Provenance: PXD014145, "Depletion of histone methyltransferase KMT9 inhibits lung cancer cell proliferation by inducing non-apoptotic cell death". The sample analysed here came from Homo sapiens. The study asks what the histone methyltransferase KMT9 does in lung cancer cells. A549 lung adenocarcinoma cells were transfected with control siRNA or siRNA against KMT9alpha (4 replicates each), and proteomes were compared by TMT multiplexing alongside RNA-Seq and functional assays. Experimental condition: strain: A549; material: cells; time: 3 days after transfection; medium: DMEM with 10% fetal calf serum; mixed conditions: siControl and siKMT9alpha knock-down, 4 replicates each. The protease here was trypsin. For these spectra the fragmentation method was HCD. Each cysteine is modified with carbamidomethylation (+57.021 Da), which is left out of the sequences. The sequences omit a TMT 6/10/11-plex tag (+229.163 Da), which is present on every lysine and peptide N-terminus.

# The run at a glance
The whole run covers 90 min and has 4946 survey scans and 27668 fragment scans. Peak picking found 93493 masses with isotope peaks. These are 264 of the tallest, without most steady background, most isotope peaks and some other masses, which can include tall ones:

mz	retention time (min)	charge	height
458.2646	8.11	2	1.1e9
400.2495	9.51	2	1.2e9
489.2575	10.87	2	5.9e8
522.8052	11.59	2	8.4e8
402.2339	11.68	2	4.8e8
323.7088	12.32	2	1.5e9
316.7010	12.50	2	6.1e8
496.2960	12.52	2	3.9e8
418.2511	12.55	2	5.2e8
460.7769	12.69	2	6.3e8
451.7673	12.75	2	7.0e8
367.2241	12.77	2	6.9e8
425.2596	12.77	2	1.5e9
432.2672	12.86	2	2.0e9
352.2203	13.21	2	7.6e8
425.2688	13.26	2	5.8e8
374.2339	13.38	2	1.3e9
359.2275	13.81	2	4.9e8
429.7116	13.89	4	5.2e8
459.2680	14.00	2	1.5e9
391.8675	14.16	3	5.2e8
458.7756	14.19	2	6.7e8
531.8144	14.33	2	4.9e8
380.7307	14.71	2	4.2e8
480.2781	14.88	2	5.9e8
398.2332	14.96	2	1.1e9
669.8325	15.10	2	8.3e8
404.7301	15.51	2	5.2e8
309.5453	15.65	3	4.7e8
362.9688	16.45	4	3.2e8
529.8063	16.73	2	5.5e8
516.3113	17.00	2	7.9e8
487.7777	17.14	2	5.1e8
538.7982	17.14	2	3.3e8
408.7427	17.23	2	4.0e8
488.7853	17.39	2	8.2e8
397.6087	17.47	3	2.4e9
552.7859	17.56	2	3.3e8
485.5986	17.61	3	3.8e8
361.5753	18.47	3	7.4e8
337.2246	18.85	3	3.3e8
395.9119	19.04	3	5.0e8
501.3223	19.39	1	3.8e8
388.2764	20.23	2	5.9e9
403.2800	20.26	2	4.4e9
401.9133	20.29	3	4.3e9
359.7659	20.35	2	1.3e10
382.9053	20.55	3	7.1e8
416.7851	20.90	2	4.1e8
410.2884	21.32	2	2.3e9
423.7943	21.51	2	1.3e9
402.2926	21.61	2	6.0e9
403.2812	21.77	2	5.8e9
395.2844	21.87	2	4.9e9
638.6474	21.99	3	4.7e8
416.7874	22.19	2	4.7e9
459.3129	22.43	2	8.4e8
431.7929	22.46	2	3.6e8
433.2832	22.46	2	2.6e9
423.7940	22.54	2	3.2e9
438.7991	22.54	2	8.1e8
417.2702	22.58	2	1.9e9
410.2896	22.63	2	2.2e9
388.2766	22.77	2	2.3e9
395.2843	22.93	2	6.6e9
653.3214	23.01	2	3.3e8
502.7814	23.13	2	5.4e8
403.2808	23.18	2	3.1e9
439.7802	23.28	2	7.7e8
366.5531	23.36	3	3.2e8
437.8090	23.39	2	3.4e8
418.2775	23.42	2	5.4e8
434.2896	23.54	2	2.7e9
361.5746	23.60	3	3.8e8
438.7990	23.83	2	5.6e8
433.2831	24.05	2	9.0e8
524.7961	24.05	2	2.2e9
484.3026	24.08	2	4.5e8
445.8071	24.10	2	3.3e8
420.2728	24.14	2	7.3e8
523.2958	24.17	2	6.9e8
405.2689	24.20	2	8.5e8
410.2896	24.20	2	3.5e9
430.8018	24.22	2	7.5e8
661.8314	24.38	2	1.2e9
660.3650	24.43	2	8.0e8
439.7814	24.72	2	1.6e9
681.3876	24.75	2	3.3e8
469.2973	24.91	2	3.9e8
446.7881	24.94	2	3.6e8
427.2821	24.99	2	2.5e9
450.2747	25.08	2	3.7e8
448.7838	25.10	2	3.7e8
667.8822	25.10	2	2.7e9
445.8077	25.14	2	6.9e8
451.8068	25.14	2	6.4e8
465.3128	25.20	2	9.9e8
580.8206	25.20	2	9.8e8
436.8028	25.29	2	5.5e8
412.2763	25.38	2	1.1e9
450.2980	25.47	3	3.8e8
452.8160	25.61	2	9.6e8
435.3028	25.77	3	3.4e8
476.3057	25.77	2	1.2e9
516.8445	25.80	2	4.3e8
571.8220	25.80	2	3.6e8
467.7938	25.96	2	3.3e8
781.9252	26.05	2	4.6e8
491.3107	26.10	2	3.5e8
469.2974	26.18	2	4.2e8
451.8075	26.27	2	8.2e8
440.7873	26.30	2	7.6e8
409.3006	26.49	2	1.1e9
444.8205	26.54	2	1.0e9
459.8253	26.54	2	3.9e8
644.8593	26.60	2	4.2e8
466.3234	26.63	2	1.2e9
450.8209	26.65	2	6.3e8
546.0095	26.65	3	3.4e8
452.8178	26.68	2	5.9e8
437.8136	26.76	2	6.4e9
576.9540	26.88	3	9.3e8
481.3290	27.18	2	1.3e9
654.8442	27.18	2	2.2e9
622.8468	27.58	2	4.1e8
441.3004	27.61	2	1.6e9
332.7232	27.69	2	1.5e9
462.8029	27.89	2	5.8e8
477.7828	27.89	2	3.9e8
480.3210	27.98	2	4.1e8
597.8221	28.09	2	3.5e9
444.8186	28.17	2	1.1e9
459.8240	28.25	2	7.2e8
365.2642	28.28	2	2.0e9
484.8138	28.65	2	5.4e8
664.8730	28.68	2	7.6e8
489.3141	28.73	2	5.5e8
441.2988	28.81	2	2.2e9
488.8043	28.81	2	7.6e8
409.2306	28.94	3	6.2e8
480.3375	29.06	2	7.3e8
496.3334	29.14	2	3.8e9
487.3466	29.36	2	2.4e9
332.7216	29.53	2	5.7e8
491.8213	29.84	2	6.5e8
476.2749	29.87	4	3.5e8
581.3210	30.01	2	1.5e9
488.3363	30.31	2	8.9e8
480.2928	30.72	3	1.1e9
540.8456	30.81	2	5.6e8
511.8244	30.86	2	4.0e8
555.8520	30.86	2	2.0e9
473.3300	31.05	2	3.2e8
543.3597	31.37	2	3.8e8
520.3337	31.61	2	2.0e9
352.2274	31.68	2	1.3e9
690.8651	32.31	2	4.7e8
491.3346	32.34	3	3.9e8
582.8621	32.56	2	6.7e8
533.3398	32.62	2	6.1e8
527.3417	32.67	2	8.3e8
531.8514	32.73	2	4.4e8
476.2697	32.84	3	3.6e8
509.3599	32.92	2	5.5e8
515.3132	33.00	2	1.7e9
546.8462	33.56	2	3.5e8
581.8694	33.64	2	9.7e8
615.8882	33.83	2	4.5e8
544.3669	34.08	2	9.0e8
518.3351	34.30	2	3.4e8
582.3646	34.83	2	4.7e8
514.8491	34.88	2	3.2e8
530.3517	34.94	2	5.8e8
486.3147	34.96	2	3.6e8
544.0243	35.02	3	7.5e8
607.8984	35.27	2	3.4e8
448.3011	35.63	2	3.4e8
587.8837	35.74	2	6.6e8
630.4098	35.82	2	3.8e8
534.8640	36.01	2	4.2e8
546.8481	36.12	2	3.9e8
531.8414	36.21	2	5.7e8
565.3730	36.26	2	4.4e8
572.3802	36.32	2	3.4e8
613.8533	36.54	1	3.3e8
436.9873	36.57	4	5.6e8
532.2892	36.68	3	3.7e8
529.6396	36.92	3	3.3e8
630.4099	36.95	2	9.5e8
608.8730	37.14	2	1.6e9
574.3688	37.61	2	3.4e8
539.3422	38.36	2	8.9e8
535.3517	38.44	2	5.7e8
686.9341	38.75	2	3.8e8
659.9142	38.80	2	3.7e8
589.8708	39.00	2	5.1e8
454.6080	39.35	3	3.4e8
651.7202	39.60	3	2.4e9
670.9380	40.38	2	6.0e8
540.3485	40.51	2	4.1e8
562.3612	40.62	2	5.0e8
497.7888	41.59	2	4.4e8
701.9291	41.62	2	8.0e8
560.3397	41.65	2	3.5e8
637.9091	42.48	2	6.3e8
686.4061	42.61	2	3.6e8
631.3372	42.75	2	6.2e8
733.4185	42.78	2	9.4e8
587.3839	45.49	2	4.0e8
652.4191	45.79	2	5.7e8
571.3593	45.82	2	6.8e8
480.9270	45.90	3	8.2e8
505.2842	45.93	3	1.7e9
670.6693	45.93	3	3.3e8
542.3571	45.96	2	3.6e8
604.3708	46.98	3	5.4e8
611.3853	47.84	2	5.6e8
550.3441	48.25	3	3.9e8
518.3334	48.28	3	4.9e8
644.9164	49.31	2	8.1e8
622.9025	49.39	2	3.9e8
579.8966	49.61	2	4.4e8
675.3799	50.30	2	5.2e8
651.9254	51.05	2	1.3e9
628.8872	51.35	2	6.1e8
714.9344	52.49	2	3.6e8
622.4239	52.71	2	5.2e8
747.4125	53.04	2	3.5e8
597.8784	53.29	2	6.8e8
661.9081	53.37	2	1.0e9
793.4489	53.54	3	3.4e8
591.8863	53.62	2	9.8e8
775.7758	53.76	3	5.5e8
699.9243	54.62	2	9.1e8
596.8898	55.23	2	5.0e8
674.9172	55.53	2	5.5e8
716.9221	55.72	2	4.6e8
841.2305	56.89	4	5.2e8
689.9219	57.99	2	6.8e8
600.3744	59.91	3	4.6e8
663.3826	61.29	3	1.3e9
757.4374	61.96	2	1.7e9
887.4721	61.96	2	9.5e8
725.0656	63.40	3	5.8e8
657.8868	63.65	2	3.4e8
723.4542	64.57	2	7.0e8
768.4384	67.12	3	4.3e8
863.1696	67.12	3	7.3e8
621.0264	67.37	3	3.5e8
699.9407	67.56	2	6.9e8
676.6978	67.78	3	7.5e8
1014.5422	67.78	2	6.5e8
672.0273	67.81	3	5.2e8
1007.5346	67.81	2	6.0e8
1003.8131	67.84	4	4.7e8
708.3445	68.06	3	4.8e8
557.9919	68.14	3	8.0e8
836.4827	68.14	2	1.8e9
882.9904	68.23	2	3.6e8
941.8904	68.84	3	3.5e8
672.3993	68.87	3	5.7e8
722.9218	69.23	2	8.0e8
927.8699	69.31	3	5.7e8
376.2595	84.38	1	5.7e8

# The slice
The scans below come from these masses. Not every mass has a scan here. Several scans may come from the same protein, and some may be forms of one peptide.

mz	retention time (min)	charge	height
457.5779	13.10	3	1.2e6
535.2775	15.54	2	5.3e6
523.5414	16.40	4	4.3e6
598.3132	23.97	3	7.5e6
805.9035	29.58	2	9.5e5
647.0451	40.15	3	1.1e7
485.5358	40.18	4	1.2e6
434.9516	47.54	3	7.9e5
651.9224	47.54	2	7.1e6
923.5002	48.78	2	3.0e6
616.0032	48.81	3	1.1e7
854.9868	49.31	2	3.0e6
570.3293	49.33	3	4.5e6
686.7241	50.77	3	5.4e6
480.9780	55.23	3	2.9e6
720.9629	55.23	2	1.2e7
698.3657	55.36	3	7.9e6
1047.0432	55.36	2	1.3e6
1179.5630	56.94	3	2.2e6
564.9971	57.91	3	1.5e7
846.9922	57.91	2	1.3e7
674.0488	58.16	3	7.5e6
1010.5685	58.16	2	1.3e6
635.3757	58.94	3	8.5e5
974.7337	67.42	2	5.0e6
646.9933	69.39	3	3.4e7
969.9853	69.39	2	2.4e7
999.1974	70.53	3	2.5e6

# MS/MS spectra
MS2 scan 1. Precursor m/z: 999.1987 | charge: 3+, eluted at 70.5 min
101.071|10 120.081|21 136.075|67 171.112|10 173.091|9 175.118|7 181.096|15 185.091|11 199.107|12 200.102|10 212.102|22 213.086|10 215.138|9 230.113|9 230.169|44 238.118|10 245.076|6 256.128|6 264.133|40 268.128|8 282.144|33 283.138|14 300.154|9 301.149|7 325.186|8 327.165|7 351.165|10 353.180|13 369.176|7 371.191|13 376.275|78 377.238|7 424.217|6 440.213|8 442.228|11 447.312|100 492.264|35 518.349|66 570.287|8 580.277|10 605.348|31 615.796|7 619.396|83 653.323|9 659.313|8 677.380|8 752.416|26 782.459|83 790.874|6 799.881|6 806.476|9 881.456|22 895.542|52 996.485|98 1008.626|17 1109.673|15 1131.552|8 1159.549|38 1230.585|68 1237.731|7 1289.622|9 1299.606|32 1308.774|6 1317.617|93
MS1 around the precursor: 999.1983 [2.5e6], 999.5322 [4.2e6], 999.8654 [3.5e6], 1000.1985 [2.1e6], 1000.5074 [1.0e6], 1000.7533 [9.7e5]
Best candidate: FDIFEDYASPTTAAQTLLYTAAK - near certain, 99%
From: Importin-8 (IPO8, O15397)
Peak assignments: 447.312 (y2), 996.485 (b6), 1317.617 (b9), 619.396 (y4), 782.459 (y5), 376.275 (y1), 1230.585 (b8), 136.075 (imm(Y)), 518.349 (y3), 895.542 (y6), 230.169 (cleaved tag), 1159.549 (b7), 492.264 (b2), 282.144 (int(PTT-H2O)), 1299.606 (b9-H2O), 605.348 (b3), 752.416 (b4), 212.102 (int(QT-H2O)), 881.456 (b5), 120.081 (imm(F)), 1008.626 (y7), 181.096 (int(PT-H2O)), 1109.673 (y8), 283.138 (int(AQT-H2O)), 371.191 (int(PTTA)), 199.107 (int(PT)), 185.091 (int(SP)), 442.228 (int(PTTAA)), 238.118 (int(ASP-H2O)), 171.112 (int(PT-CO)), 200.102 (int(AQ)), 101.071 (imm(Q)), 230.113 (int(QT)), 173.091 (int(TA)), 300.154 (int(PTT)), 1289.622 (a9), 215.138 (int(TL)), 1131.552 (a7), 570.287 (int(PTTAAQ)), 1237.731 (y9), 301.149 (int(AQT)), 377.238 (b1), 1308.774 (y10), 256.128 (int(ASP)), 245.076 (int(ED))

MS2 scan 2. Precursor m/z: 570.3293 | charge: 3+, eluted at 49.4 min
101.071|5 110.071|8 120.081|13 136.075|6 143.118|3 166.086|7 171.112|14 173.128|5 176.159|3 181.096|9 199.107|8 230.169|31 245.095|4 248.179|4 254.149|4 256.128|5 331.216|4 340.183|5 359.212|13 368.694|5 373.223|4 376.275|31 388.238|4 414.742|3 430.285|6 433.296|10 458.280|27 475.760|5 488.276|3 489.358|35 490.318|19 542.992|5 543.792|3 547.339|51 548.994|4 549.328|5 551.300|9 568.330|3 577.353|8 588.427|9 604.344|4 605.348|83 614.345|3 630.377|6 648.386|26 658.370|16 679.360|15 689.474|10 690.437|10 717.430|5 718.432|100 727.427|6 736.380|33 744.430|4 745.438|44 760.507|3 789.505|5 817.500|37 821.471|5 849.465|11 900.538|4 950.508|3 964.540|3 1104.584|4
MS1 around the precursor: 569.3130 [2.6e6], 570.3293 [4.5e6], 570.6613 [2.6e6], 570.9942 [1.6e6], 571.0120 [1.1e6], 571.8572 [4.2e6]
Best candidate: EVFLVM[Oxidation]PTGGGK - near certain, 99%
From: ATP-dependent DNA helicase Q1 (RECQL, P46063)
Peak assignments: 718.432 (b4), 605.348 (b3), 547.339 (y4), 745.438 (y6), 817.500 (b5), 230.169 (cleaved tag), 376.275 (y1), 458.280 (b2), 648.386 (y5), 490.318 (y3), 171.112 (int(PT-CO)), 359.212 (b1), 120.081 (imm(F)), 690.437 (a4), 433.296 (y2), 181.096 (int(PT-H2O)), 577.353 (a3), 199.107 (int(PT)), 727.427 (y6-H2O), 630.377 (y5-H2O), 430.285 (a2), 256.128 (int(PTG)), 789.505 (a5), 549.328 (parent-CH4SO+++ isotope), 373.223 (y6++), 900.538 (b6-CH4SO), 548.994 (parent-CH4SO+++), 245.095 (int(M[Oxidation]P)), 331.216 (a1), 964.540 (b6)
Probably mixed in: GTYQGLTATVLK, charge 3, m/z 570.68; its peaks: 388.238 (b2), 489.358 (y2), 551.300 (b3), 588.427 (y3), 679.360 (b4), 689.474 (y4), 736.380 (b5), 760.507 (y5), 849.465 (b6), 950.508 (b7)

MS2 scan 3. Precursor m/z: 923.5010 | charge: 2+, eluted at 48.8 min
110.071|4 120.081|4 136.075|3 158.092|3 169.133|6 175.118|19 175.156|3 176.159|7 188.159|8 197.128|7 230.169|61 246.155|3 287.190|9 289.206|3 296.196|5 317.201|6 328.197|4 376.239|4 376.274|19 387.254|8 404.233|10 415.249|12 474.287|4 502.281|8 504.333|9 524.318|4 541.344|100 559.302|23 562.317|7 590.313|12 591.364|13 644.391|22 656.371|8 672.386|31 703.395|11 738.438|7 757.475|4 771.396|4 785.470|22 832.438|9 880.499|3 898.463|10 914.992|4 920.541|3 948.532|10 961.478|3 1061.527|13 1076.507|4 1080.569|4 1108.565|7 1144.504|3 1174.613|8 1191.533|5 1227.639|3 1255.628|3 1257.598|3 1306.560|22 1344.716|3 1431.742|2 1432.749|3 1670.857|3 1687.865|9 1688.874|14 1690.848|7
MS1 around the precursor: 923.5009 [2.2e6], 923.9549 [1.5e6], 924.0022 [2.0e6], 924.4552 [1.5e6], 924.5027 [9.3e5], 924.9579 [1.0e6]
Best candidate: GQSGIIYCFSQK - near certain, 99%
From: ATP-dependent DNA helicase Q1 (RECQL, P46063)
Peak assignments: 230.169 (cleaved tag), 672.386 (b5), 559.302 (b4), 785.470 (b6), 644.391 (a5), 376.274 (y1), 591.364 (y3), 1061.527 (y6), 415.249 (b2), 898.463 (y5), 948.532 (b7), 287.190 (b1), 504.333 (y2), 502.281 (b3), 387.254 (a2), 1174.613 (y7), 738.438 (y4), 1108.565 (b8), 771.396 (y11-H2O++), 474.287 (a3), 914.992 (parent-NH3++), 757.475 (a6), 120.081 (imm(F)), 1080.569 (a8), 136.075 (imm(Y)), 1344.716 (y9), 1255.628 (b9), 1432.749 (y10 isotope), 920.541 (a7), 1227.639 (a9), 1431.742 (y10)
Probably mixed in: SSWLEEDDDPVVAR, charge 2, m/z 923.95; its peaks: 175.118 (y1), 246.155 (y2), 404.233 (b2), 541.344 (y5), 590.313 (b3), 656.371 (y6), 703.395 (b4), 832.438 (b5), 961.478 (b6), 1076.507 (b7), 1144.504 (y10), 1191.533 (b8), 1257.598 (y11), 1306.560 (b9)

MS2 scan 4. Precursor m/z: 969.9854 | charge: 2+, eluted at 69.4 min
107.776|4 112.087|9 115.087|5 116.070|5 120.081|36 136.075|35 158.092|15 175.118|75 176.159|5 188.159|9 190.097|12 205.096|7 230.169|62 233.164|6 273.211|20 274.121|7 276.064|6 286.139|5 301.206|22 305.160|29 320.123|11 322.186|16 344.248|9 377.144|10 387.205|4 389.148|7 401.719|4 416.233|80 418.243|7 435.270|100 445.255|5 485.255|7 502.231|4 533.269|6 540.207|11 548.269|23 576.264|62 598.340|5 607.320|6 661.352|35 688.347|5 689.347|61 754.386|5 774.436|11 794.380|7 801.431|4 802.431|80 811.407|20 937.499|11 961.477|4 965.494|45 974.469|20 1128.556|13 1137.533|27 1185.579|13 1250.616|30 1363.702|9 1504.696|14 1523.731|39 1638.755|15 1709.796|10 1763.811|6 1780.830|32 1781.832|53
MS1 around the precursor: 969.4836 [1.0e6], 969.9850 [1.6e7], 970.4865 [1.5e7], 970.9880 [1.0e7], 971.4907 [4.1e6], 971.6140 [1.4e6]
Best candidate: ADCILYYGFGDIFR - near certain, 99%
From: ATP-dependent DNA helicase Q1 (RECQL, P46063)
Peak assignments: 435.270 (y3), 416.233 (b2), 802.431 (b5), 175.118 (y1), 576.264 (b3), 230.169 (cleaved tag), 689.347 (b4), 965.494 (b6), 1523.731 (y12), 120.081 (imm(F)), 136.075 (imm(Y)), 661.352 (a4), 1250.616 (y10), 305.160 (y2-NH3), 1137.533 (y9), 548.269 (a3), 301.206 (b1), 273.211 (a1), 974.469 (y8), 811.407 (y7), 322.186 (y2), 1638.755 (y13), 158.092 (y1-NH3), 1504.696 (b11), 1128.556 (b7), 1185.579 (b8), 937.499 (a6), 774.436 (a5), 320.123 (int(FGD)), 377.144 (int(GFGD)), 1363.702 (y11), 112.087 (imm(R-NH3)), 389.148 (int(DCI)), 794.380 (y7-NH3), 205.096 (int(GF)), 274.121 (int(CI)), 418.243 (y3-NH3), 276.064 (int(DC)), 533.269 (y4-NH3), 607.320 (y5), 754.386 (y6), 286.139 (int(GDI)), 387.205 (int(CIL)), 502.231 (int(DCIL)), 961.477 (parent-NH3++)

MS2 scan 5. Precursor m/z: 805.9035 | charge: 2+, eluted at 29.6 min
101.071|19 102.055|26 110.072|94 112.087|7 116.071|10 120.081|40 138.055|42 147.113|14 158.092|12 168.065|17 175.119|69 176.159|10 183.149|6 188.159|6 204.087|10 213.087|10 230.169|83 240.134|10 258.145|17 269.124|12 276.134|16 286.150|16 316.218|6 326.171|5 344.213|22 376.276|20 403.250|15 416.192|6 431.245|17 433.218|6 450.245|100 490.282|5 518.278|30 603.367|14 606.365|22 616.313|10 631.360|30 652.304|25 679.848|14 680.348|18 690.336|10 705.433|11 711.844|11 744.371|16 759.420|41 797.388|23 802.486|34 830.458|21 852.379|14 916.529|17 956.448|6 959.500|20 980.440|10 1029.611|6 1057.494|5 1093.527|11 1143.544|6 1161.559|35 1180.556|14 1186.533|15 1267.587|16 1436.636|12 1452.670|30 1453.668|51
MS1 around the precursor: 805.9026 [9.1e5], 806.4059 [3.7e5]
Best candidate: NSSLQAESDFQR - near certain, 99%
From: Ubiquitin carboxyl-terminal hydrolase 40 (USP40, Q9NVE5)
Peak assignments: 450.245 (y3), 230.169 (cleaved tag), 175.119 (y1), 759.420 (b5), 120.081 (imm(F)), 1161.559 (b9), 631.360 (b4), 518.278 (b3), 102.055 (imm(E)), 652.304 (y5), 797.388 (parent-NH3++), 344.213 (b1), 830.458 (b6), 959.500 (b7), 101.071 (imm(Q)), 431.245 (b2), 286.150 (y2-NH3), 276.134 (int(FQ)), 1267.587 (y11), 403.250 (a2), 852.379 (y7), 1180.556 (y10), 603.367 (a4), 158.092 (y1-NH3), 1093.527 (y9), 980.440 (y8), 112.087 (imm(R-NH3)), 316.218 (a1), 433.218 (y3-NH3), 1143.544 (b9-H2O), 490.282 (a3)

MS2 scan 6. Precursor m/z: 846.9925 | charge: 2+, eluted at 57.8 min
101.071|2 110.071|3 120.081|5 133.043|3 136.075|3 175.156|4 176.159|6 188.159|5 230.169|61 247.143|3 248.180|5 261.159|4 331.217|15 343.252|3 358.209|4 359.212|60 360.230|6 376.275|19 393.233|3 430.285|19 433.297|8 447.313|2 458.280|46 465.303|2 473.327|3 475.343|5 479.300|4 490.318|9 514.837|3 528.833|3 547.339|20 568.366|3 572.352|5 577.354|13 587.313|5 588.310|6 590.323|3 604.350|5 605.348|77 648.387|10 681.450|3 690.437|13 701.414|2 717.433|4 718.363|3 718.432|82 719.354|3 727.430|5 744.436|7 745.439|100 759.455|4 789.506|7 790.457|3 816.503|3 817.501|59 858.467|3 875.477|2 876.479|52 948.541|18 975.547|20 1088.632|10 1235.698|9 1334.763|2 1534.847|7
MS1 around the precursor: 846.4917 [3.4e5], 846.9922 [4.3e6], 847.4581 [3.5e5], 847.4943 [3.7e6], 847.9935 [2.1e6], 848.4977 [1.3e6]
Against scan 2, the neutral mass is about 16.00 Da lighter. Recurring here: scan 2's b4, b5, y1, y2, y3, y4, y5 and y6. Moved by the same mass: that scan's b6 to 948.541.
Best candidate: EVFLVMPTGGGK - near certain, 99%
From: ATP-dependent DNA helicase Q1 (RECQL, P46063)
Peak assignments: 745.439 (y6), 718.432 (b4), 605.348 (b3), 230.169 (cleaved tag), 359.212 (b1), 817.501 (b5), 876.479 (y7), 458.280 (b2), 975.547 (y8), 547.339 (y4), 376.275 (y1), 430.285 (a2), 948.541 (b6), 331.217 (a1), 577.354 (a3), 690.437 (a4), 648.387 (y5), 1088.632 (y9), 490.318 (y3), 1235.698 (y10), 433.297 (y2), 789.506 (a5), 360.230 (int(VFL)), 120.081 (imm(F)), 727.430 (y6-H2O), 261.159 (int(FL)), 247.143 (int(VF)), 858.467 (y7-H2O), 1334.763 (y11)

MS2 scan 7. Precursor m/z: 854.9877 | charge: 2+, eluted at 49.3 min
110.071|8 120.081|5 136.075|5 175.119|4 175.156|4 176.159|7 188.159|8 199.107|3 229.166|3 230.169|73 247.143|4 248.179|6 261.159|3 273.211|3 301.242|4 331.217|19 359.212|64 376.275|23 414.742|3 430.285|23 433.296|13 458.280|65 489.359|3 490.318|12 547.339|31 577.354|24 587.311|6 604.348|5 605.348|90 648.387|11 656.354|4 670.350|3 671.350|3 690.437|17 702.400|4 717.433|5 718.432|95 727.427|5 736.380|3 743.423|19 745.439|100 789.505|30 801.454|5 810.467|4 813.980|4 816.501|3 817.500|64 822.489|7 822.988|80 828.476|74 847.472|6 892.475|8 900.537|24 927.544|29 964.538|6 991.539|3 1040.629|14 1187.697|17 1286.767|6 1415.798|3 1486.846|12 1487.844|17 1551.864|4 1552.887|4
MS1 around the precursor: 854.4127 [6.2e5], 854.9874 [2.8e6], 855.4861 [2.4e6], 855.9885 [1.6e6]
Same neutral mass as scan 2, in a different charge state and at about the same time. Shared peaks include that scan's b5, b6, y1, y2, y3, y4, y5 and y6.
Best candidate: EVFLVM[Oxidation]PTGGGK - near certain, 99%
From: ATP-dependent DNA helicase Q1 (RECQL, P46063)
Peak assignments: 745.439 (y6), 718.432 (b4), 605.348 (b3), 822.988 (parent-CH4SO++), 828.476 (y7-CH4SO), 230.169 (cleaved tag), 458.280 (b2), 359.212 (b1), 817.500 (b5), 547.339 (y4), 789.505 (a5), 927.544 (y8-CH4SO), 900.537 (b6-CH4SO), 577.354 (a3), 376.275 (y1), 430.285 (a2), 331.217 (a1), 1187.697 (y10-CH4SO), 690.437 (a4), 1040.629 (y9-CH4SO), 433.296 (y2), 490.318 (y3), 648.387 (y5), 892.475 (y7), 964.538 (b6), 1286.767 (y11-CH4SO), 727.427 (y6-H2O), 120.081 (imm(F)), 247.143 (int(VF)), 261.159 (int(FL)), 991.539 (y8), 199.107 (int(PT))

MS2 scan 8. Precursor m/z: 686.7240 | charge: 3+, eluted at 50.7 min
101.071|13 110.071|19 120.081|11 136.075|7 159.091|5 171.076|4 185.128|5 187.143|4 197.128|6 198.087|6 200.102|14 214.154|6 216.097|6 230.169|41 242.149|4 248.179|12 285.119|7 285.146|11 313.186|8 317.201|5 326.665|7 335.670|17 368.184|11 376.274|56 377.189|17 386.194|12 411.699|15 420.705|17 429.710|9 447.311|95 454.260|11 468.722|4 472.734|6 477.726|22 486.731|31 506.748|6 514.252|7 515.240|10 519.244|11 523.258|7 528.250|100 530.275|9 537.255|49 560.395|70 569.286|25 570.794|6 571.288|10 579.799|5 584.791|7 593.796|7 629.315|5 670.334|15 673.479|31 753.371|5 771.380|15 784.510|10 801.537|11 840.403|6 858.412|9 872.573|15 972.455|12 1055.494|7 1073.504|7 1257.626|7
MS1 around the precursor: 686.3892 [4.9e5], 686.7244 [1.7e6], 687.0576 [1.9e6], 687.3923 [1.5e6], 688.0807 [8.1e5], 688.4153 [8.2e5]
Best candidate: SHDTTSNTLAQLLAK - near certain, 99%
From: Caveolae-associated protein 3 (CAVIN3, Q969G5)
Peak assignments: 528.250 (b8-H2O++), 447.311 (y2), 560.395 (y3), 376.274 (y1), 537.255 (b8++), 230.169 (cleaved tag), 673.479 (y4), 486.731 (b7++), 569.286 (b3), 477.726 (b7-H2O++), 110.071 (imm(H)), 377.189 (b5-H2O++), 335.670 (b4++), 420.705 (b6-H2O++), 872.573 (y6), 670.334 (b4), 771.380 (b5), 200.102 (int(AQ)), 101.071 (imm(Q)), 386.194 (b5++), 972.455 (b7), 285.146 (b3++), 801.537 (y5), 454.260 (b2), 784.510 (y5-NH3), 429.710 (b6++), 858.412 (b6), 313.186 (int(LAQ)), 1055.494 (b8-H2O), 326.665 (b4-H2O++), 593.796 (b9++), 584.791 (b9-H2O++), 1257.626 (b10), 1073.504 (b8), 198.087 (int(NT-H2O)), 216.097 (int(NT)), 214.154 (int(QL-CO)), 840.403 (b6-H2O), 629.315 (b10++), 317.201 (b1), 185.128 (int(LA)), 753.371 (b5-H2O), 242.149 (int(QL))

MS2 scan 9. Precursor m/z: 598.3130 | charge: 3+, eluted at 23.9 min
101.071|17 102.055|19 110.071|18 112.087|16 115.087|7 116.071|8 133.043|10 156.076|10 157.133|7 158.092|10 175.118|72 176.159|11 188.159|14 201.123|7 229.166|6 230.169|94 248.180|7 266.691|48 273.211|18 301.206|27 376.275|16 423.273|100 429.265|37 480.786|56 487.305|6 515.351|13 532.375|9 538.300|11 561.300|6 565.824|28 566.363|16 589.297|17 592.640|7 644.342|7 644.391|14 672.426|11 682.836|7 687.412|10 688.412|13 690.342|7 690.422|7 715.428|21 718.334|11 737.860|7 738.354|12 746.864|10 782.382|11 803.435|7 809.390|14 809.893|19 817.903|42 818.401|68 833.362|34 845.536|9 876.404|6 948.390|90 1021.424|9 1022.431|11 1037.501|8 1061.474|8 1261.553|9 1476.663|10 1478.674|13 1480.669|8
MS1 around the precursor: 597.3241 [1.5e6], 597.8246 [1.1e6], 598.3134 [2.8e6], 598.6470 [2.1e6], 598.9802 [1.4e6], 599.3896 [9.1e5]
Best candidate: AQCEDDLAEKR - near certain, 99%
From: Aspartyl/asparaginyl beta-hydroxylase (ASPH, Q12797)
Peak assignments: 423.273 (y5++), 230.169 (cleaved tag), 948.390 (b6), 175.118 (y1), 480.786 (y6++), 266.691 (y2++), 429.265 (b2), 833.362 (b5), 301.206 (b1), 715.428 (y4-NH3), 102.055 (imm(E)), 273.211 (a1), 101.071 (imm(Q)), 589.297 (b3), 112.087 (imm(R-NH3)), 644.391 (y3-NH3), 515.351 (y2-NH3), 738.354 (y10-NH3++), 718.334 (b4), 538.300 (y7++), 158.092 (y1-NH3), 746.864 (y10++), 133.043 (imm(C(cam))), 532.375 (y2), 1261.553 (b9), 845.536 (y5), 1061.474 (b7), 690.342 (a4), 682.836 (y9++), 737.860 (y10-H2O++), 592.640 (parent-NH3+++), 561.300 (a3), 487.305 (int(EK))

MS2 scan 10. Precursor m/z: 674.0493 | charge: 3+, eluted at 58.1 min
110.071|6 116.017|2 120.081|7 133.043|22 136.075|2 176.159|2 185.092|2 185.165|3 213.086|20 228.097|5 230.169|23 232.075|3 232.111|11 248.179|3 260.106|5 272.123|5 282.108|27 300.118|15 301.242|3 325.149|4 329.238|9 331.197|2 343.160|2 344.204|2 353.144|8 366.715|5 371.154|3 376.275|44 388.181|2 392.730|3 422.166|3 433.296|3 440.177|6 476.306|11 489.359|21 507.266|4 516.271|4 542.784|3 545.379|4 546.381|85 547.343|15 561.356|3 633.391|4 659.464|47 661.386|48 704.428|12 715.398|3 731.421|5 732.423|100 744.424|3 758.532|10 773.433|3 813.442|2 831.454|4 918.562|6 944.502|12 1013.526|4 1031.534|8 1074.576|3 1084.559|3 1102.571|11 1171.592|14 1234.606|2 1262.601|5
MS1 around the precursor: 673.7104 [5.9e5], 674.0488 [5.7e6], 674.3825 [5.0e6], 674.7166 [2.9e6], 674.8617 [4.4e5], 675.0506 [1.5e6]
Best candidate: VFANAPDSACVIGLK - near certain, 99%
From: ATP-dependent 6-phosphofructokinase, liver type (PFKL, P17858)
Peak assignments: 732.423 (b5), 546.381 (y3), 661.386 (b4), 659.464 (y4), 376.275 (y1), 282.108 (int(PDS-H2O)), 230.169 (cleaved tag), 133.043 (imm(C(cam))), 489.359 (y2), 213.086 (int(PD)), 300.118 (int(PDS)), 547.343 (b3), 944.502 (b7), 704.428 (a5), 1102.571 (b9), 476.306 (b2), 232.111 (int(CV-CO)), 758.532 (y5), 329.238 (b1), 1031.534 (b8), 120.081 (imm(F)), 918.562 (y6), 1262.601 (b10), 260.106 (int(CV)), 1013.526 (b8-H2O), 633.391 (a4), 715.398 (b5-NH3), 371.154 (int(APDS)), 232.075 (int(AC)), 1074.576 (a9), 301.242 (a1), 1084.559 (b9-H2O), 1234.606 (a10), 185.092 (int(PD-CO))

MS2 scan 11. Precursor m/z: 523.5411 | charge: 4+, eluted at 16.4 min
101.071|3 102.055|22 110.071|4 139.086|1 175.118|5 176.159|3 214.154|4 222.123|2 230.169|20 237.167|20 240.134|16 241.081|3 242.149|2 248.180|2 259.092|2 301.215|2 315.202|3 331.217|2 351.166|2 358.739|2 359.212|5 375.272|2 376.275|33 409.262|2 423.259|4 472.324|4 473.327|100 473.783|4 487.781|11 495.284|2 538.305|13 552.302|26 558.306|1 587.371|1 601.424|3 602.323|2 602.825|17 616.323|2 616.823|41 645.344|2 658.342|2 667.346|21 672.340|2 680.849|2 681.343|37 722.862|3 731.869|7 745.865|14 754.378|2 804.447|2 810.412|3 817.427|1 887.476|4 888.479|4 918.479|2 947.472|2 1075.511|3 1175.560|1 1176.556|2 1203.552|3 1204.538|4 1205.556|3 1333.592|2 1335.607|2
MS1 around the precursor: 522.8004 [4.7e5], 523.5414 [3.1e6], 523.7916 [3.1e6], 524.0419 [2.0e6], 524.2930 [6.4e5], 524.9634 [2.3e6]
Best candidate: IDALNTEELRTLCRR selected as M+2 - likely, 80%
From: Oxidation resistance protein 1 (OXR1, Q8N573), if the peptide is right
Peak assignments: 616.823 (y9++), 552.302 (y8++), 102.055 (imm(E)), 667.346 (y10++), 230.169 (cleaved tag), 487.781 (y7++), 175.118 (y1), 658.342 (y10-H2O++), 331.217 (y2)

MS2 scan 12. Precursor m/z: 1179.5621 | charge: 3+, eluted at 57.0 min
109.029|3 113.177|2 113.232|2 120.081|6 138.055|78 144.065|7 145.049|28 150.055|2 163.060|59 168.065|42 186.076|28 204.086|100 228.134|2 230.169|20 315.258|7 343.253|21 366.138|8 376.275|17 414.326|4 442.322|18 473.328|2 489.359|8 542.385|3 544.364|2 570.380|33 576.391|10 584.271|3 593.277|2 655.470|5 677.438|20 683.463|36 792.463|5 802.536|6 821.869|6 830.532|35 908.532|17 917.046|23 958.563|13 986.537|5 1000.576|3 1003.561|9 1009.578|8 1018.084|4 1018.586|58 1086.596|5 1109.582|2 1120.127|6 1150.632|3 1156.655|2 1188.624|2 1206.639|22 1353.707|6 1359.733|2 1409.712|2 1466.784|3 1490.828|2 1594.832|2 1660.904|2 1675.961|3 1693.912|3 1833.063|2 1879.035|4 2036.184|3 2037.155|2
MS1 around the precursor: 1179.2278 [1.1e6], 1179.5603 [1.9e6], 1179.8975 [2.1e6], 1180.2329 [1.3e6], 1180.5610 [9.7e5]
Best candidate: LVQLFPN[Glycan:HexNAc2Hex8]DTSLK selected as M+1 - very likely, 90%
From: Aspartyl/asparaginyl beta-hydroxylase (ASPH, Q12797)
Peak assignments: 204.086 (ox HexNAc), 138.055 (ox HexNAc fragment), 1018.586 (Y1++), 168.065 (ox HexNAc-2H2O), 683.463 (b4), 830.532 (b5), 570.380 (b3), 186.076 (ox HexNAc-H2O), 917.046 (Y0++), 343.253 (b1), 230.169 (cleaved tag), 677.438 (y4), 442.322 (b2), 376.275 (y1), 576.391 (y3), 1003.561 (y7), 366.138 (ox HexHexNAc), 489.359 (y2), 144.065 (ox HexNAc fragment), 315.258 (a1), 120.081 (imm(F)), 802.536 (a5), 1120.127 (Y2++), 792.463 (y5), 655.470 (a4), 986.537 (y7-NH3), 414.326 (a2), 1150.632 (y8), 542.385 (a3), 228.134 (int(VQ)), 1156.655 (b8), 1490.828 (y11)

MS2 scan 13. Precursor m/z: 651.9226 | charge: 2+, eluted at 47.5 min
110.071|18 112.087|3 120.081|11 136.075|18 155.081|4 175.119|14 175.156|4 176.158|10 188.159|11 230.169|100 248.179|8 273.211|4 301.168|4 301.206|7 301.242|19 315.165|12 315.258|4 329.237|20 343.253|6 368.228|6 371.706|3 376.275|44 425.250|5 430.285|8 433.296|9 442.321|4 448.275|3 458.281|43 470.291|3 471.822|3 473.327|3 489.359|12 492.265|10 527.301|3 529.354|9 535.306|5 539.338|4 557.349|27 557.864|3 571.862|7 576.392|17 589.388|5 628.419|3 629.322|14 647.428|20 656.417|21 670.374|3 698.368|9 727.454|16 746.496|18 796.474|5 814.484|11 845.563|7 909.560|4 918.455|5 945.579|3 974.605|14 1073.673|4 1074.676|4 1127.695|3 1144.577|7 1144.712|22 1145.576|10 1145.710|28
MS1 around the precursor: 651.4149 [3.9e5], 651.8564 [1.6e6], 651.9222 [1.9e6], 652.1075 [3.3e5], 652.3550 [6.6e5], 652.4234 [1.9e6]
Best candidate: VEVVASLK - near certain, 99%
From: C-X-C motif chemokine 5 (CXCL5, P42830) (or a close relative)
Peak assignments: 230.169 (cleaved tag), 376.275 (y1), 458.281 (b2), 557.349 (b3), 656.417 (b4), 647.428 (y4), 329.237 (b1), 301.242 (a1), 746.496 (y5), 576.392 (y3), 727.454 (b5), 974.605 (y7), 489.359 (y2), 814.484 (b6), 529.354 (a3), 430.285 (a2), 845.563 (y6), 796.474 (b6-H2O), 909.560 (b7-H2O), 539.338 (b3-H2O), 628.419 (a4)

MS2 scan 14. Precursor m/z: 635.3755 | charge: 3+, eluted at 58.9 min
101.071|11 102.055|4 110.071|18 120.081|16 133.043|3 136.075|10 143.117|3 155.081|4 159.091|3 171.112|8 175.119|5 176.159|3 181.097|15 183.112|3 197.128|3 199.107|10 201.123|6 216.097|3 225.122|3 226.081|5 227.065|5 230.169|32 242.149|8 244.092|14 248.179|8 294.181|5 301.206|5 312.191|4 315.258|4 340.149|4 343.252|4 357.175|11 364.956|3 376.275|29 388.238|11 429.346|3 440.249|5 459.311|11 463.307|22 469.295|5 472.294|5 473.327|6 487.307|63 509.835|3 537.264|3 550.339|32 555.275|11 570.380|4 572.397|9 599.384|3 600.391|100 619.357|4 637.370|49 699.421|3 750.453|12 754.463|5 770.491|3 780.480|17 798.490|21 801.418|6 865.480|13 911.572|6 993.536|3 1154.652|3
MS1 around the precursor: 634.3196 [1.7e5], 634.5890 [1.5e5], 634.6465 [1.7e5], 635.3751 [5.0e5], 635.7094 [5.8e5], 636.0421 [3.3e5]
Best candidate: ASVIPTLQDLSSSK - near certain, 99%
From: Nuclear receptor coactivator 6 (NCOA6, Q14686)
Peak assignments: 600.391 (b4), 487.307 (b3), 637.370 (y4), 550.339 (y3), 230.169 (cleaved tag), 376.275 (y1), 463.307 (y2), 798.490 (b6), 780.480 (b6-H2O), 181.097 (int(PT-H2O)), 244.092 (int(QD)), 865.480 (y6), 750.453 (y5), 555.275 (int(PTLQD)), 388.238 (b2), 101.071 (imm(Q)), 357.175 (int(LQD)), 459.311 (a3), 199.107 (int(PT)), 572.397 (a4), 242.149 (int(LQ)), 171.112 (int(PT-CO)), 911.572 (b7), 201.123 (int(LS)), 301.206 (b1), 440.249 (int(PTLQ)), 294.181 (int(IPT-H2O)), 469.295 (b3-H2O), 619.357 (y4-H2O), 312.191 (int(IPT)), 216.097 (int(QD-CO)), 993.536 (y7), 183.112 (int(LS-H2O)), 1154.652 (b9), 770.491 (a6)

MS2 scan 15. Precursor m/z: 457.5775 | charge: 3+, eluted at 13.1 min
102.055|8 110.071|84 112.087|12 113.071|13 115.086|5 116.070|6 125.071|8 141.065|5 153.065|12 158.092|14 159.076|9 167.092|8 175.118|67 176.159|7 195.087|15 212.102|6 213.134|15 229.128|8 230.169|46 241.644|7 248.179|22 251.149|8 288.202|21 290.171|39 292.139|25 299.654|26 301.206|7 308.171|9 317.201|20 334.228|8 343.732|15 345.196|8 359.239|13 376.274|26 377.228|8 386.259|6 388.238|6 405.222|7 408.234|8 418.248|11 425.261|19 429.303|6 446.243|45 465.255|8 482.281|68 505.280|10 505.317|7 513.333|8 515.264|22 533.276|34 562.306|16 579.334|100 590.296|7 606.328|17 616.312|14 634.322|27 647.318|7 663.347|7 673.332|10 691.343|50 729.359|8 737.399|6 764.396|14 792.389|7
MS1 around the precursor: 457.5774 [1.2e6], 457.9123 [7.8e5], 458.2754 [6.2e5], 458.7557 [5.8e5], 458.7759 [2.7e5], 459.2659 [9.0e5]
Best candidate: SESTGTPGHLR - near certain, 99%
From: Oxidation resistance protein 1 (OXR1, Q8N573)
Peak assignments: 579.334 (y5), 110.071 (imm(H)), 482.281 (y4), 175.118 (y1), 691.343 (b5), 230.169 (cleaved tag), 446.243 (b2), 290.171 (y5++), 533.276 (b3), 634.322 (b4), 292.139 (int(PGH)), 515.264 (b3-H2O), 288.202 (y2), 317.201 (b1), 425.261 (y3), 606.328 (a4), 562.306 (y5-NH3), 213.134 (y3++), 195.087 (int(GH)), 158.092 (y1-NH3), 764.396 (a6), 616.312 (b4-H2O), 112.087 (imm(R-NH3)), 418.248 (a2), 673.332 (b5-H2O), 505.280 (a3), 159.076 (int(TG)), 308.171 (int(GHL)), 102.055 (imm(E)), 465.255 (y4-NH3), 251.149 (int(HL)), 167.092 (int(GH-CO)), 408.234 (y3-NH3), 792.389 (b6), 663.347 (a5), 405.222 (int(PGHL)), 241.644 (y4++), 737.399 (y7), 141.065 (int(TG-H2O))

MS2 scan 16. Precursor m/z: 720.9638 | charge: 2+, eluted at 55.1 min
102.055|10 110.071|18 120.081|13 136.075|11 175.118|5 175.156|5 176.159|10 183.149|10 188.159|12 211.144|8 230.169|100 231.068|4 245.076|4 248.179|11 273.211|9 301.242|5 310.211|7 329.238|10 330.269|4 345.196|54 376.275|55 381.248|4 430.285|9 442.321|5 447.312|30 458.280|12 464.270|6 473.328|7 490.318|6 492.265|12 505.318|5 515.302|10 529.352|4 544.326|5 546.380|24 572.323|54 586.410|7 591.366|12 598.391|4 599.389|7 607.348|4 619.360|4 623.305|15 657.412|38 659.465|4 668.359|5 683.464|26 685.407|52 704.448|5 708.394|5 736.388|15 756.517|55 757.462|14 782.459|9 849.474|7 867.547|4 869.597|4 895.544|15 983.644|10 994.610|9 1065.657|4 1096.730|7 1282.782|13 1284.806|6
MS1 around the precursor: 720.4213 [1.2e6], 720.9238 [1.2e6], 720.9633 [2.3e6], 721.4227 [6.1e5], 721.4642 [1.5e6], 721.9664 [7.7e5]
Best candidate: DLGGLPIVAK - near certain, 99%
From: Armadillo repeat-containing X-linked protein 3 (ARMCX3, Q9UH62)
Peak assignments: 230.169 (cleaved tag), 756.517 (y5), 376.275 (y1), 345.196 (b1), 572.323 (b4), 685.407 (b5), 657.412 (a5), 447.312 (y2), 546.380 (y3), 895.544 (b7), 458.280 (b2), 515.302 (b3), 983.644 (y8), 183.149 (int(LP-CO)), 994.610 (b8), 430.285 (a2), 782.459 (b6), 211.144 (int(LP)), 310.211 (int(PIV)), 1096.730 (y9), 544.326 (a4), 529.352 (y3-NH3), 1065.657 (b9), 869.597 (y6), 659.465 (y4), 867.547 (a7), 381.248 (int(GLPI))

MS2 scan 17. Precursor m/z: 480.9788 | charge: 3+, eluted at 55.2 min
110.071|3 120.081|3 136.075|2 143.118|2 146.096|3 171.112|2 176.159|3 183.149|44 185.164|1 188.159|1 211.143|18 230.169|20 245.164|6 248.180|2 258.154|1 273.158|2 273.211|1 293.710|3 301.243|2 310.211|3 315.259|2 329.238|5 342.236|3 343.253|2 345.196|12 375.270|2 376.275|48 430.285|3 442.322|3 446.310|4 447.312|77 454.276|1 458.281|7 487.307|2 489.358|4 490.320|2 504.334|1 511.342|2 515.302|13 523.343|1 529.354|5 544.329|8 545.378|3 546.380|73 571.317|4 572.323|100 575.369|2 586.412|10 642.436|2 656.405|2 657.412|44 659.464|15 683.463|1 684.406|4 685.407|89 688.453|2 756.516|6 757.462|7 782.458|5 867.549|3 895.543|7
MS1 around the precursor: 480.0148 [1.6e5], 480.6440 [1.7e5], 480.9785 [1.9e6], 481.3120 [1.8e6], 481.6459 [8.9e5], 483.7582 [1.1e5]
Same neutral mass as scan 16, at another charge and at about the same time. Recurring here: scan 16's b5, b6, b7, y1, y2, y3, y4 and y5.
Best candidate: DLGGLPIVAK - near certain, 99%
From: Armadillo repeat-containing X-linked protein 3 (ARMCX3, Q9UH62)
Peak assignments: 572.323 (b4), 685.407 (b5), 447.312 (y2), 546.380 (y3), 376.275 (y1), 183.149 (int(LP-CO)), 657.412 (a5), 230.169 (cleaved tag), 211.143 (int(LP)), 659.464 (y4), 515.302 (b3), 345.196 (b1), 544.329 (a4), 895.543 (b7), 458.281 (b2), 756.516 (y5), 782.458 (b6), 529.354 (y3-NH3), 867.549 (a7), 430.285 (a2), 310.211 (int(PIV)), 143.118 (int(LG-CO)), 642.436 (y4-NH3), 487.307 (a3), 171.112 (int(LG))

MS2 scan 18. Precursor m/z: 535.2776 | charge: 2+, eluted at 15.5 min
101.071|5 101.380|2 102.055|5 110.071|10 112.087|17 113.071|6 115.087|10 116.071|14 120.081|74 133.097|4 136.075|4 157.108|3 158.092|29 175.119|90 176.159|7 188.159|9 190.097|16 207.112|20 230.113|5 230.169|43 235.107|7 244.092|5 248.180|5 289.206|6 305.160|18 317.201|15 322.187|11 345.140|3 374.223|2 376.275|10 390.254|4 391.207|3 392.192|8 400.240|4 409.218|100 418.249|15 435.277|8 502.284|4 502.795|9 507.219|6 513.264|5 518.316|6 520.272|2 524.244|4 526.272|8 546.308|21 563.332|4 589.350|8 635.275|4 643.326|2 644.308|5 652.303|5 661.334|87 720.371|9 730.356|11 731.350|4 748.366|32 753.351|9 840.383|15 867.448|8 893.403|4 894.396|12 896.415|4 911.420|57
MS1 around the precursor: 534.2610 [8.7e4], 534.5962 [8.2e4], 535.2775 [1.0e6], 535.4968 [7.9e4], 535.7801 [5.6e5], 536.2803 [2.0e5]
Best candidate: STQN[Deamidated]SFR - near certain, 99%
From: ATP-dependent DNA helicase Q1 (RECQL, P46063)
Peak assignments: 409.218 (y3), 175.119 (y1), 661.334 (b4), 120.081 (imm(F)), 230.169 (cleaved tag), 748.366 (b5), 158.092 (y1-NH3), 546.308 (b3), 207.112 (int(SF-CO)), 305.160 (y2-NH3), 112.087 (imm(R-NH3)), 418.249 (b2), 317.201 (b1), 730.356 (b5-H2O), 322.187 (y2), 753.351 (y6), 720.371 (a5), 392.192 (y3-NH3), 526.272 (parent-H2O++), 235.107 (int(SF)), 518.316 (a3), 289.206 (a1), 507.219 (y4-NH3), 652.303 (y5), 244.092 (int(QN[Deamidated])), 230.113 (int(TQ)), 101.071 (imm(Q)), 644.308 (b4-NH3), 390.254 (a2), 400.240 (b2-H2O), 635.275 (y5-NH3), 524.244 (y4), 345.140 (int(TQN[Deamidated])), 391.207 (y3-H2O), 157.108 (y1-H2O), 643.326 (b4-H2O)

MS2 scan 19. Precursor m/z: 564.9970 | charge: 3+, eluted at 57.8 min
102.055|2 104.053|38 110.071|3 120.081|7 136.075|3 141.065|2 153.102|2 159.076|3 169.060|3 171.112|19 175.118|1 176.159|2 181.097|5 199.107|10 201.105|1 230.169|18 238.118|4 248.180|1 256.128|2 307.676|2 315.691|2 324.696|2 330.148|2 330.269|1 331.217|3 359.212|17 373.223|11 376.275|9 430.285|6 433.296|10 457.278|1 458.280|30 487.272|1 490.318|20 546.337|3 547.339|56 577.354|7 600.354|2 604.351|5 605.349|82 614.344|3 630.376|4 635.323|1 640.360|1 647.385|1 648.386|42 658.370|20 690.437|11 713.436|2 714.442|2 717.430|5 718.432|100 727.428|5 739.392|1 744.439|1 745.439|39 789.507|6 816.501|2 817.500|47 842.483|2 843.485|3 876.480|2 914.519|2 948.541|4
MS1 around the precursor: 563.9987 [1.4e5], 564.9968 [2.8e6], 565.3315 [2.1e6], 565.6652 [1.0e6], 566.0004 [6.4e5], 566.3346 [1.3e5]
Same neutral mass as scan 6, in a different charge state and at about the same time. Shared peaks include scan 6's b6, y1, y2, y3, y4, y5, y6 and y7.
Best candidate: EVFLVMPTGGGK - near certain, 99%
From: ATP-dependent DNA helicase Q1 (RECQL, P46063)
Peak assignments: 718.432 (b4), 605.349 (b3), 547.339 (y4), 817.500 (b5), 648.386 (y5), 745.439 (y6), 104.053 (imm(M)), 458.280 (b2), 490.318 (y3), 171.112 (int(PT-CO)), 230.169 (cleaved tag), 359.212 (b1), 373.223 (y6++), 690.437 (a4), 199.107 (int(PT)), 433.296 (y2), 376.275 (y1), 577.354 (a3), 120.081 (imm(F)), 789.507 (a5), 430.285 (a2), 727.428 (y6-H2O), 181.097 (int(PT-H2O)), 948.541 (b6), 630.376 (y5-H2O), 238.118 (int(PTG-H2O)), 331.217 (a1), 159.076 (int(TG)), 876.480 (y7), 330.148 (int(MPT)), 324.696 (y5++), 141.065 (int(TG-H2O)), 102.055 (imm(E)), 315.691 (y5-H2O++), 256.128 (int(PTG))

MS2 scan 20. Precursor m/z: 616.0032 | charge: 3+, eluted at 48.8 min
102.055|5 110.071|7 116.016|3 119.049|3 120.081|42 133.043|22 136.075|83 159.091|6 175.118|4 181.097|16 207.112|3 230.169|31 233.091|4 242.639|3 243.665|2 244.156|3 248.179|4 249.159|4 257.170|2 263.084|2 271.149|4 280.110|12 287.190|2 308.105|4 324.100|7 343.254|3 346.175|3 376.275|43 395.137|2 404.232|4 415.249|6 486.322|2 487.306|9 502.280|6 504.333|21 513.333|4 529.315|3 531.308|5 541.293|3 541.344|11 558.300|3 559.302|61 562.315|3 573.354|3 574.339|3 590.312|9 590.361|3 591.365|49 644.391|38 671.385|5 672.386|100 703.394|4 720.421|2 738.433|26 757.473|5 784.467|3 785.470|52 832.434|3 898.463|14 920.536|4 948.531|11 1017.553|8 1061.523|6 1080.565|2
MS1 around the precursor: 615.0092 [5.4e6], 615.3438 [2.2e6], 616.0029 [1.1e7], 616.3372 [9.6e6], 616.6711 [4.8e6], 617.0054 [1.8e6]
Same neutral mass as scan 3, at another charge and at about the same time. Shared peaks include scan 3's b6, b7, y1, y2, y3, y4, y5 and y6.
Best candidate: GQSGIIYCFSQK - near certain, 99%
From: ATP-dependent DNA helicase Q1 (RECQL, P46063)
Peak assignments: 672.386 (b5), 136.075 (imm(Y)), 559.302 (b4), 785.470 (b6), 591.365 (y3), 376.275 (y1), 120.081 (imm(F)), 644.391 (a5), 230.169 (cleaved tag), 738.433 (y4), 133.043 (imm(C(cam))), 504.333 (y2), 898.463 (y5), 280.110 (int(CF-CO)), 948.531 (b7), 487.306 (y2-NH3), 324.100 (int(YC)), 415.249 (b2), 502.280 (b3), 1061.523 (y6), 757.473 (a6), 531.308 (a4), 920.536 (a7), 308.105 (int(CF)), 574.339 (y3-NH3), 573.354 (y3-H2O), 244.156 (y2-NH3++), 541.293 (b4-H2O), 395.137 (int(CFS)), 486.322 (y2-H2O), 720.421 (y4-H2O), 287.190 (b1)

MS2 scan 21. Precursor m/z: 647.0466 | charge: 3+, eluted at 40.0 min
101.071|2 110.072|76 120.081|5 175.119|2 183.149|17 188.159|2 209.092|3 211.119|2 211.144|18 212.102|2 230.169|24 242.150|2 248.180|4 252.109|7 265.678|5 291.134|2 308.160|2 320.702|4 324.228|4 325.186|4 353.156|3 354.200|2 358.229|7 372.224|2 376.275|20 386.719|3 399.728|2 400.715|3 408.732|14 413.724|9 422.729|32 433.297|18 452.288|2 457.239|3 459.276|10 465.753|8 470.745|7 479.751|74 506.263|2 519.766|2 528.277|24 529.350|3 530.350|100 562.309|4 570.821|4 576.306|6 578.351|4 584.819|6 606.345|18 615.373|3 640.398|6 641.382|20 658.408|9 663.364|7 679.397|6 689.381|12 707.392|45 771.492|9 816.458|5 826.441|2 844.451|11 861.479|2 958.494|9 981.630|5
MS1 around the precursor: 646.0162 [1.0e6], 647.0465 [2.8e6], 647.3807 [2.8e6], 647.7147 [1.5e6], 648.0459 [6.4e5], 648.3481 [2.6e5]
Best candidate: QTFTHNPLLQPGK - near certain, 99%
From: Mitochondrial inner membrane protein OXA1L (OXA1L, Q15070)
Peak assignments: 530.350 (y3), 110.072 (imm(H)), 479.751 (b6++), 707.392 (b4), 422.729 (b5++), 230.169 (cleaved tag), 528.277 (b7++), 641.382 (y4-NH3), 376.275 (y1), 606.345 (b3), 211.144 (int(PL)), 433.297 (y2), 183.149 (int(PL-CO)), 689.381 (b4-H2O), 844.451 (b5), 459.276 (b2), 771.492 (y5), 413.724 (b5-H2O++), 958.494 (b6), 658.408 (y4), 358.229 (b1), 252.109 (int(HN)), 470.745 (b6-H2O++), 679.397 (a4), 584.819 (b8++), 640.398 (y4-H2O), 576.306 (b8-NH3++), 816.458 (a5), 981.630 (y7), 265.678 (y3++), 120.081 (imm(F)), 325.186 (int(NPL)), 578.351 (a3), 324.228 (int(PLL)), 353.156 (int(THN)), 242.150 (int(LQ)), 212.102 (int(NP)), 101.071 (imm(Q)), 452.288 (int(PLLQ)), 519.766 (b7-NH3++), 826.441 (b5-H2O)

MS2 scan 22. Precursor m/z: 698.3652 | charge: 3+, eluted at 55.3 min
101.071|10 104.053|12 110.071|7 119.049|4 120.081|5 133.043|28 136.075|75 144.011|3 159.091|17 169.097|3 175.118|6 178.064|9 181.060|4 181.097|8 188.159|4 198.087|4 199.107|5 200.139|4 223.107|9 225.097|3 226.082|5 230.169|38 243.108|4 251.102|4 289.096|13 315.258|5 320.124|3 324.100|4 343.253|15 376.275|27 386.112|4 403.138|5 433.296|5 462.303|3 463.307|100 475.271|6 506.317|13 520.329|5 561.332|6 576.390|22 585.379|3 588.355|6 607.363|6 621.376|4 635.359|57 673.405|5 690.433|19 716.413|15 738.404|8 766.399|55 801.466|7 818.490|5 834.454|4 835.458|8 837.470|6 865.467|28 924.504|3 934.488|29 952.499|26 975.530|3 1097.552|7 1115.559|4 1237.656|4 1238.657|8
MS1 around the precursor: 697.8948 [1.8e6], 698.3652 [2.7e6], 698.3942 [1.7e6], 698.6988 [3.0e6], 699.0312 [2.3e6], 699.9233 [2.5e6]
Best candidate: LYEMVSYCQNISK - near certain, 99%
From: ATP-dependent DNA helicase Q1 (RECQL, P46063)
Peak assignments: 463.307 (y2), 136.075 (imm(Y)), 635.359 (b3), 766.399 (b4), 230.169 (cleaved tag), 934.488 (b6-H2O), 133.043 (imm(C(cam))), 865.467 (b5), 376.275 (y1), 952.499 (b6), 576.390 (y3), 690.433 (y4), 343.253 (b1), 289.096 (int(CQ)), 506.317 (b2), 104.053 (imm(M)), 101.071 (imm(Q)), 223.107 (int(SY-CO)), 738.404 (a4), 801.466 (y5-NH3), 1097.552 (b7-H2O), 607.363 (a3), 837.470 (a5), 818.490 (y5), 315.258 (a1), 673.405 (y4-NH3), 403.138 (int(CQN)), 251.102 (int(SY)), 243.108 (int(QN)), 324.100 (int(YC)), 1115.559 (b7), 924.504 (a6)

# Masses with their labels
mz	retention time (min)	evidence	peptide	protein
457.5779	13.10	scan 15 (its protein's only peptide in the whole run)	SESTGTPGHLR	OXR1 (rests on one peptide)
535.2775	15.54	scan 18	STQN[Deamidated]SFR	RECQL
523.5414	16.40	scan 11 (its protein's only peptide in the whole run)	IDALNTEELRTLCRR selected as M+2 (uncertain)	OXR1, if the peptide is right (rests on one peptide)
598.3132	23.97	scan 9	AQCEDDLAEKR	ASPH
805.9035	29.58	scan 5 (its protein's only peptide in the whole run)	NSSLQAESDFQR	USP40 (rests on one peptide)
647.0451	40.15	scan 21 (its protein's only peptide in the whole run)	QTFTHNPLLQPGK	OXA1L (rests on one peptide)
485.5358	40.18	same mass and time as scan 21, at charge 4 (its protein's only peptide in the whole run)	QTFTHNPLLQPGK	OXA1L (rests on one peptide)
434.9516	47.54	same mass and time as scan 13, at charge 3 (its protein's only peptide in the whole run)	VEVVASLK	CXCL5 (or a close relative) (rests on one peptide)
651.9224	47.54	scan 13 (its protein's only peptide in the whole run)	VEVVASLK	CXCL5 (or a close relative) (rests on one peptide)
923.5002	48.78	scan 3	GQSGIIYCFSQK	RECQL
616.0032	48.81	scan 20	GQSGIIYCFSQK	RECQL
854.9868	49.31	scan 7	EVFLVM[Oxidation]PTGGGK	RECQL
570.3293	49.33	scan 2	EVFLVM[Oxidation]PTGGGK	RECQL
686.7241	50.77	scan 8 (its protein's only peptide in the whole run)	SHDTTSNTLAQLLAK	CAVIN3 (rests on one peptide)
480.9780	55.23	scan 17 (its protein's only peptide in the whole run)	DLGGLPIVAK	ARMCX3 (rests on one peptide)
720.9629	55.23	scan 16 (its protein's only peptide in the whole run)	DLGGLPIVAK	ARMCX3 (rests on one peptide)
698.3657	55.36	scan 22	LYEMVSYCQNISK	RECQL
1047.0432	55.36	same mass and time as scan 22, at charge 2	LYEMVSYCQNISK	RECQL
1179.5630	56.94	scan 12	LVQLFPN[Glycan:HexNAc2Hex8]DTSLK selected as M+1	ASPH
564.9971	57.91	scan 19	EVFLVMPTGGGK	RECQL
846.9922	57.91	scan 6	EVFLVMPTGGGK	RECQL
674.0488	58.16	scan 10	VFANAPDSACVIGLK	PFKL
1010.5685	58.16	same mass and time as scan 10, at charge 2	VFANAPDSACVIGLK	PFKL
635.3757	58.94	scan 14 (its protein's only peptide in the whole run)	ASVIPTLQDLSSSK	NCOA6 (rests on one peptide)
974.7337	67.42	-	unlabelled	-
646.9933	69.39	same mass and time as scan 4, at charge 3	ADCILYYGFGDIFR	RECQL
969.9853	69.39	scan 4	ADCILYYGFGDIFR	RECQL
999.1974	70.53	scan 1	FDIFEDYASPTTAAQTLLYTAAK	IPO8

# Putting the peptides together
- Scans 2, 3, 4, 6, 7, 18, 19, 20 and 22: 5 peptides of ATP-dependent DNA helicase Q1 (RECQL, P46063). These scans cover residues 108-119, 314-325, 412-425, 440-452 and 593-599 of its 649 residues.
- Scans 9 and 12: 2 peptides of Aspartyl/asparaginyl beta-hydroxylase (ASPH, Q12797). These scans cover residues 382-392 and 446-457 of its 758 residues.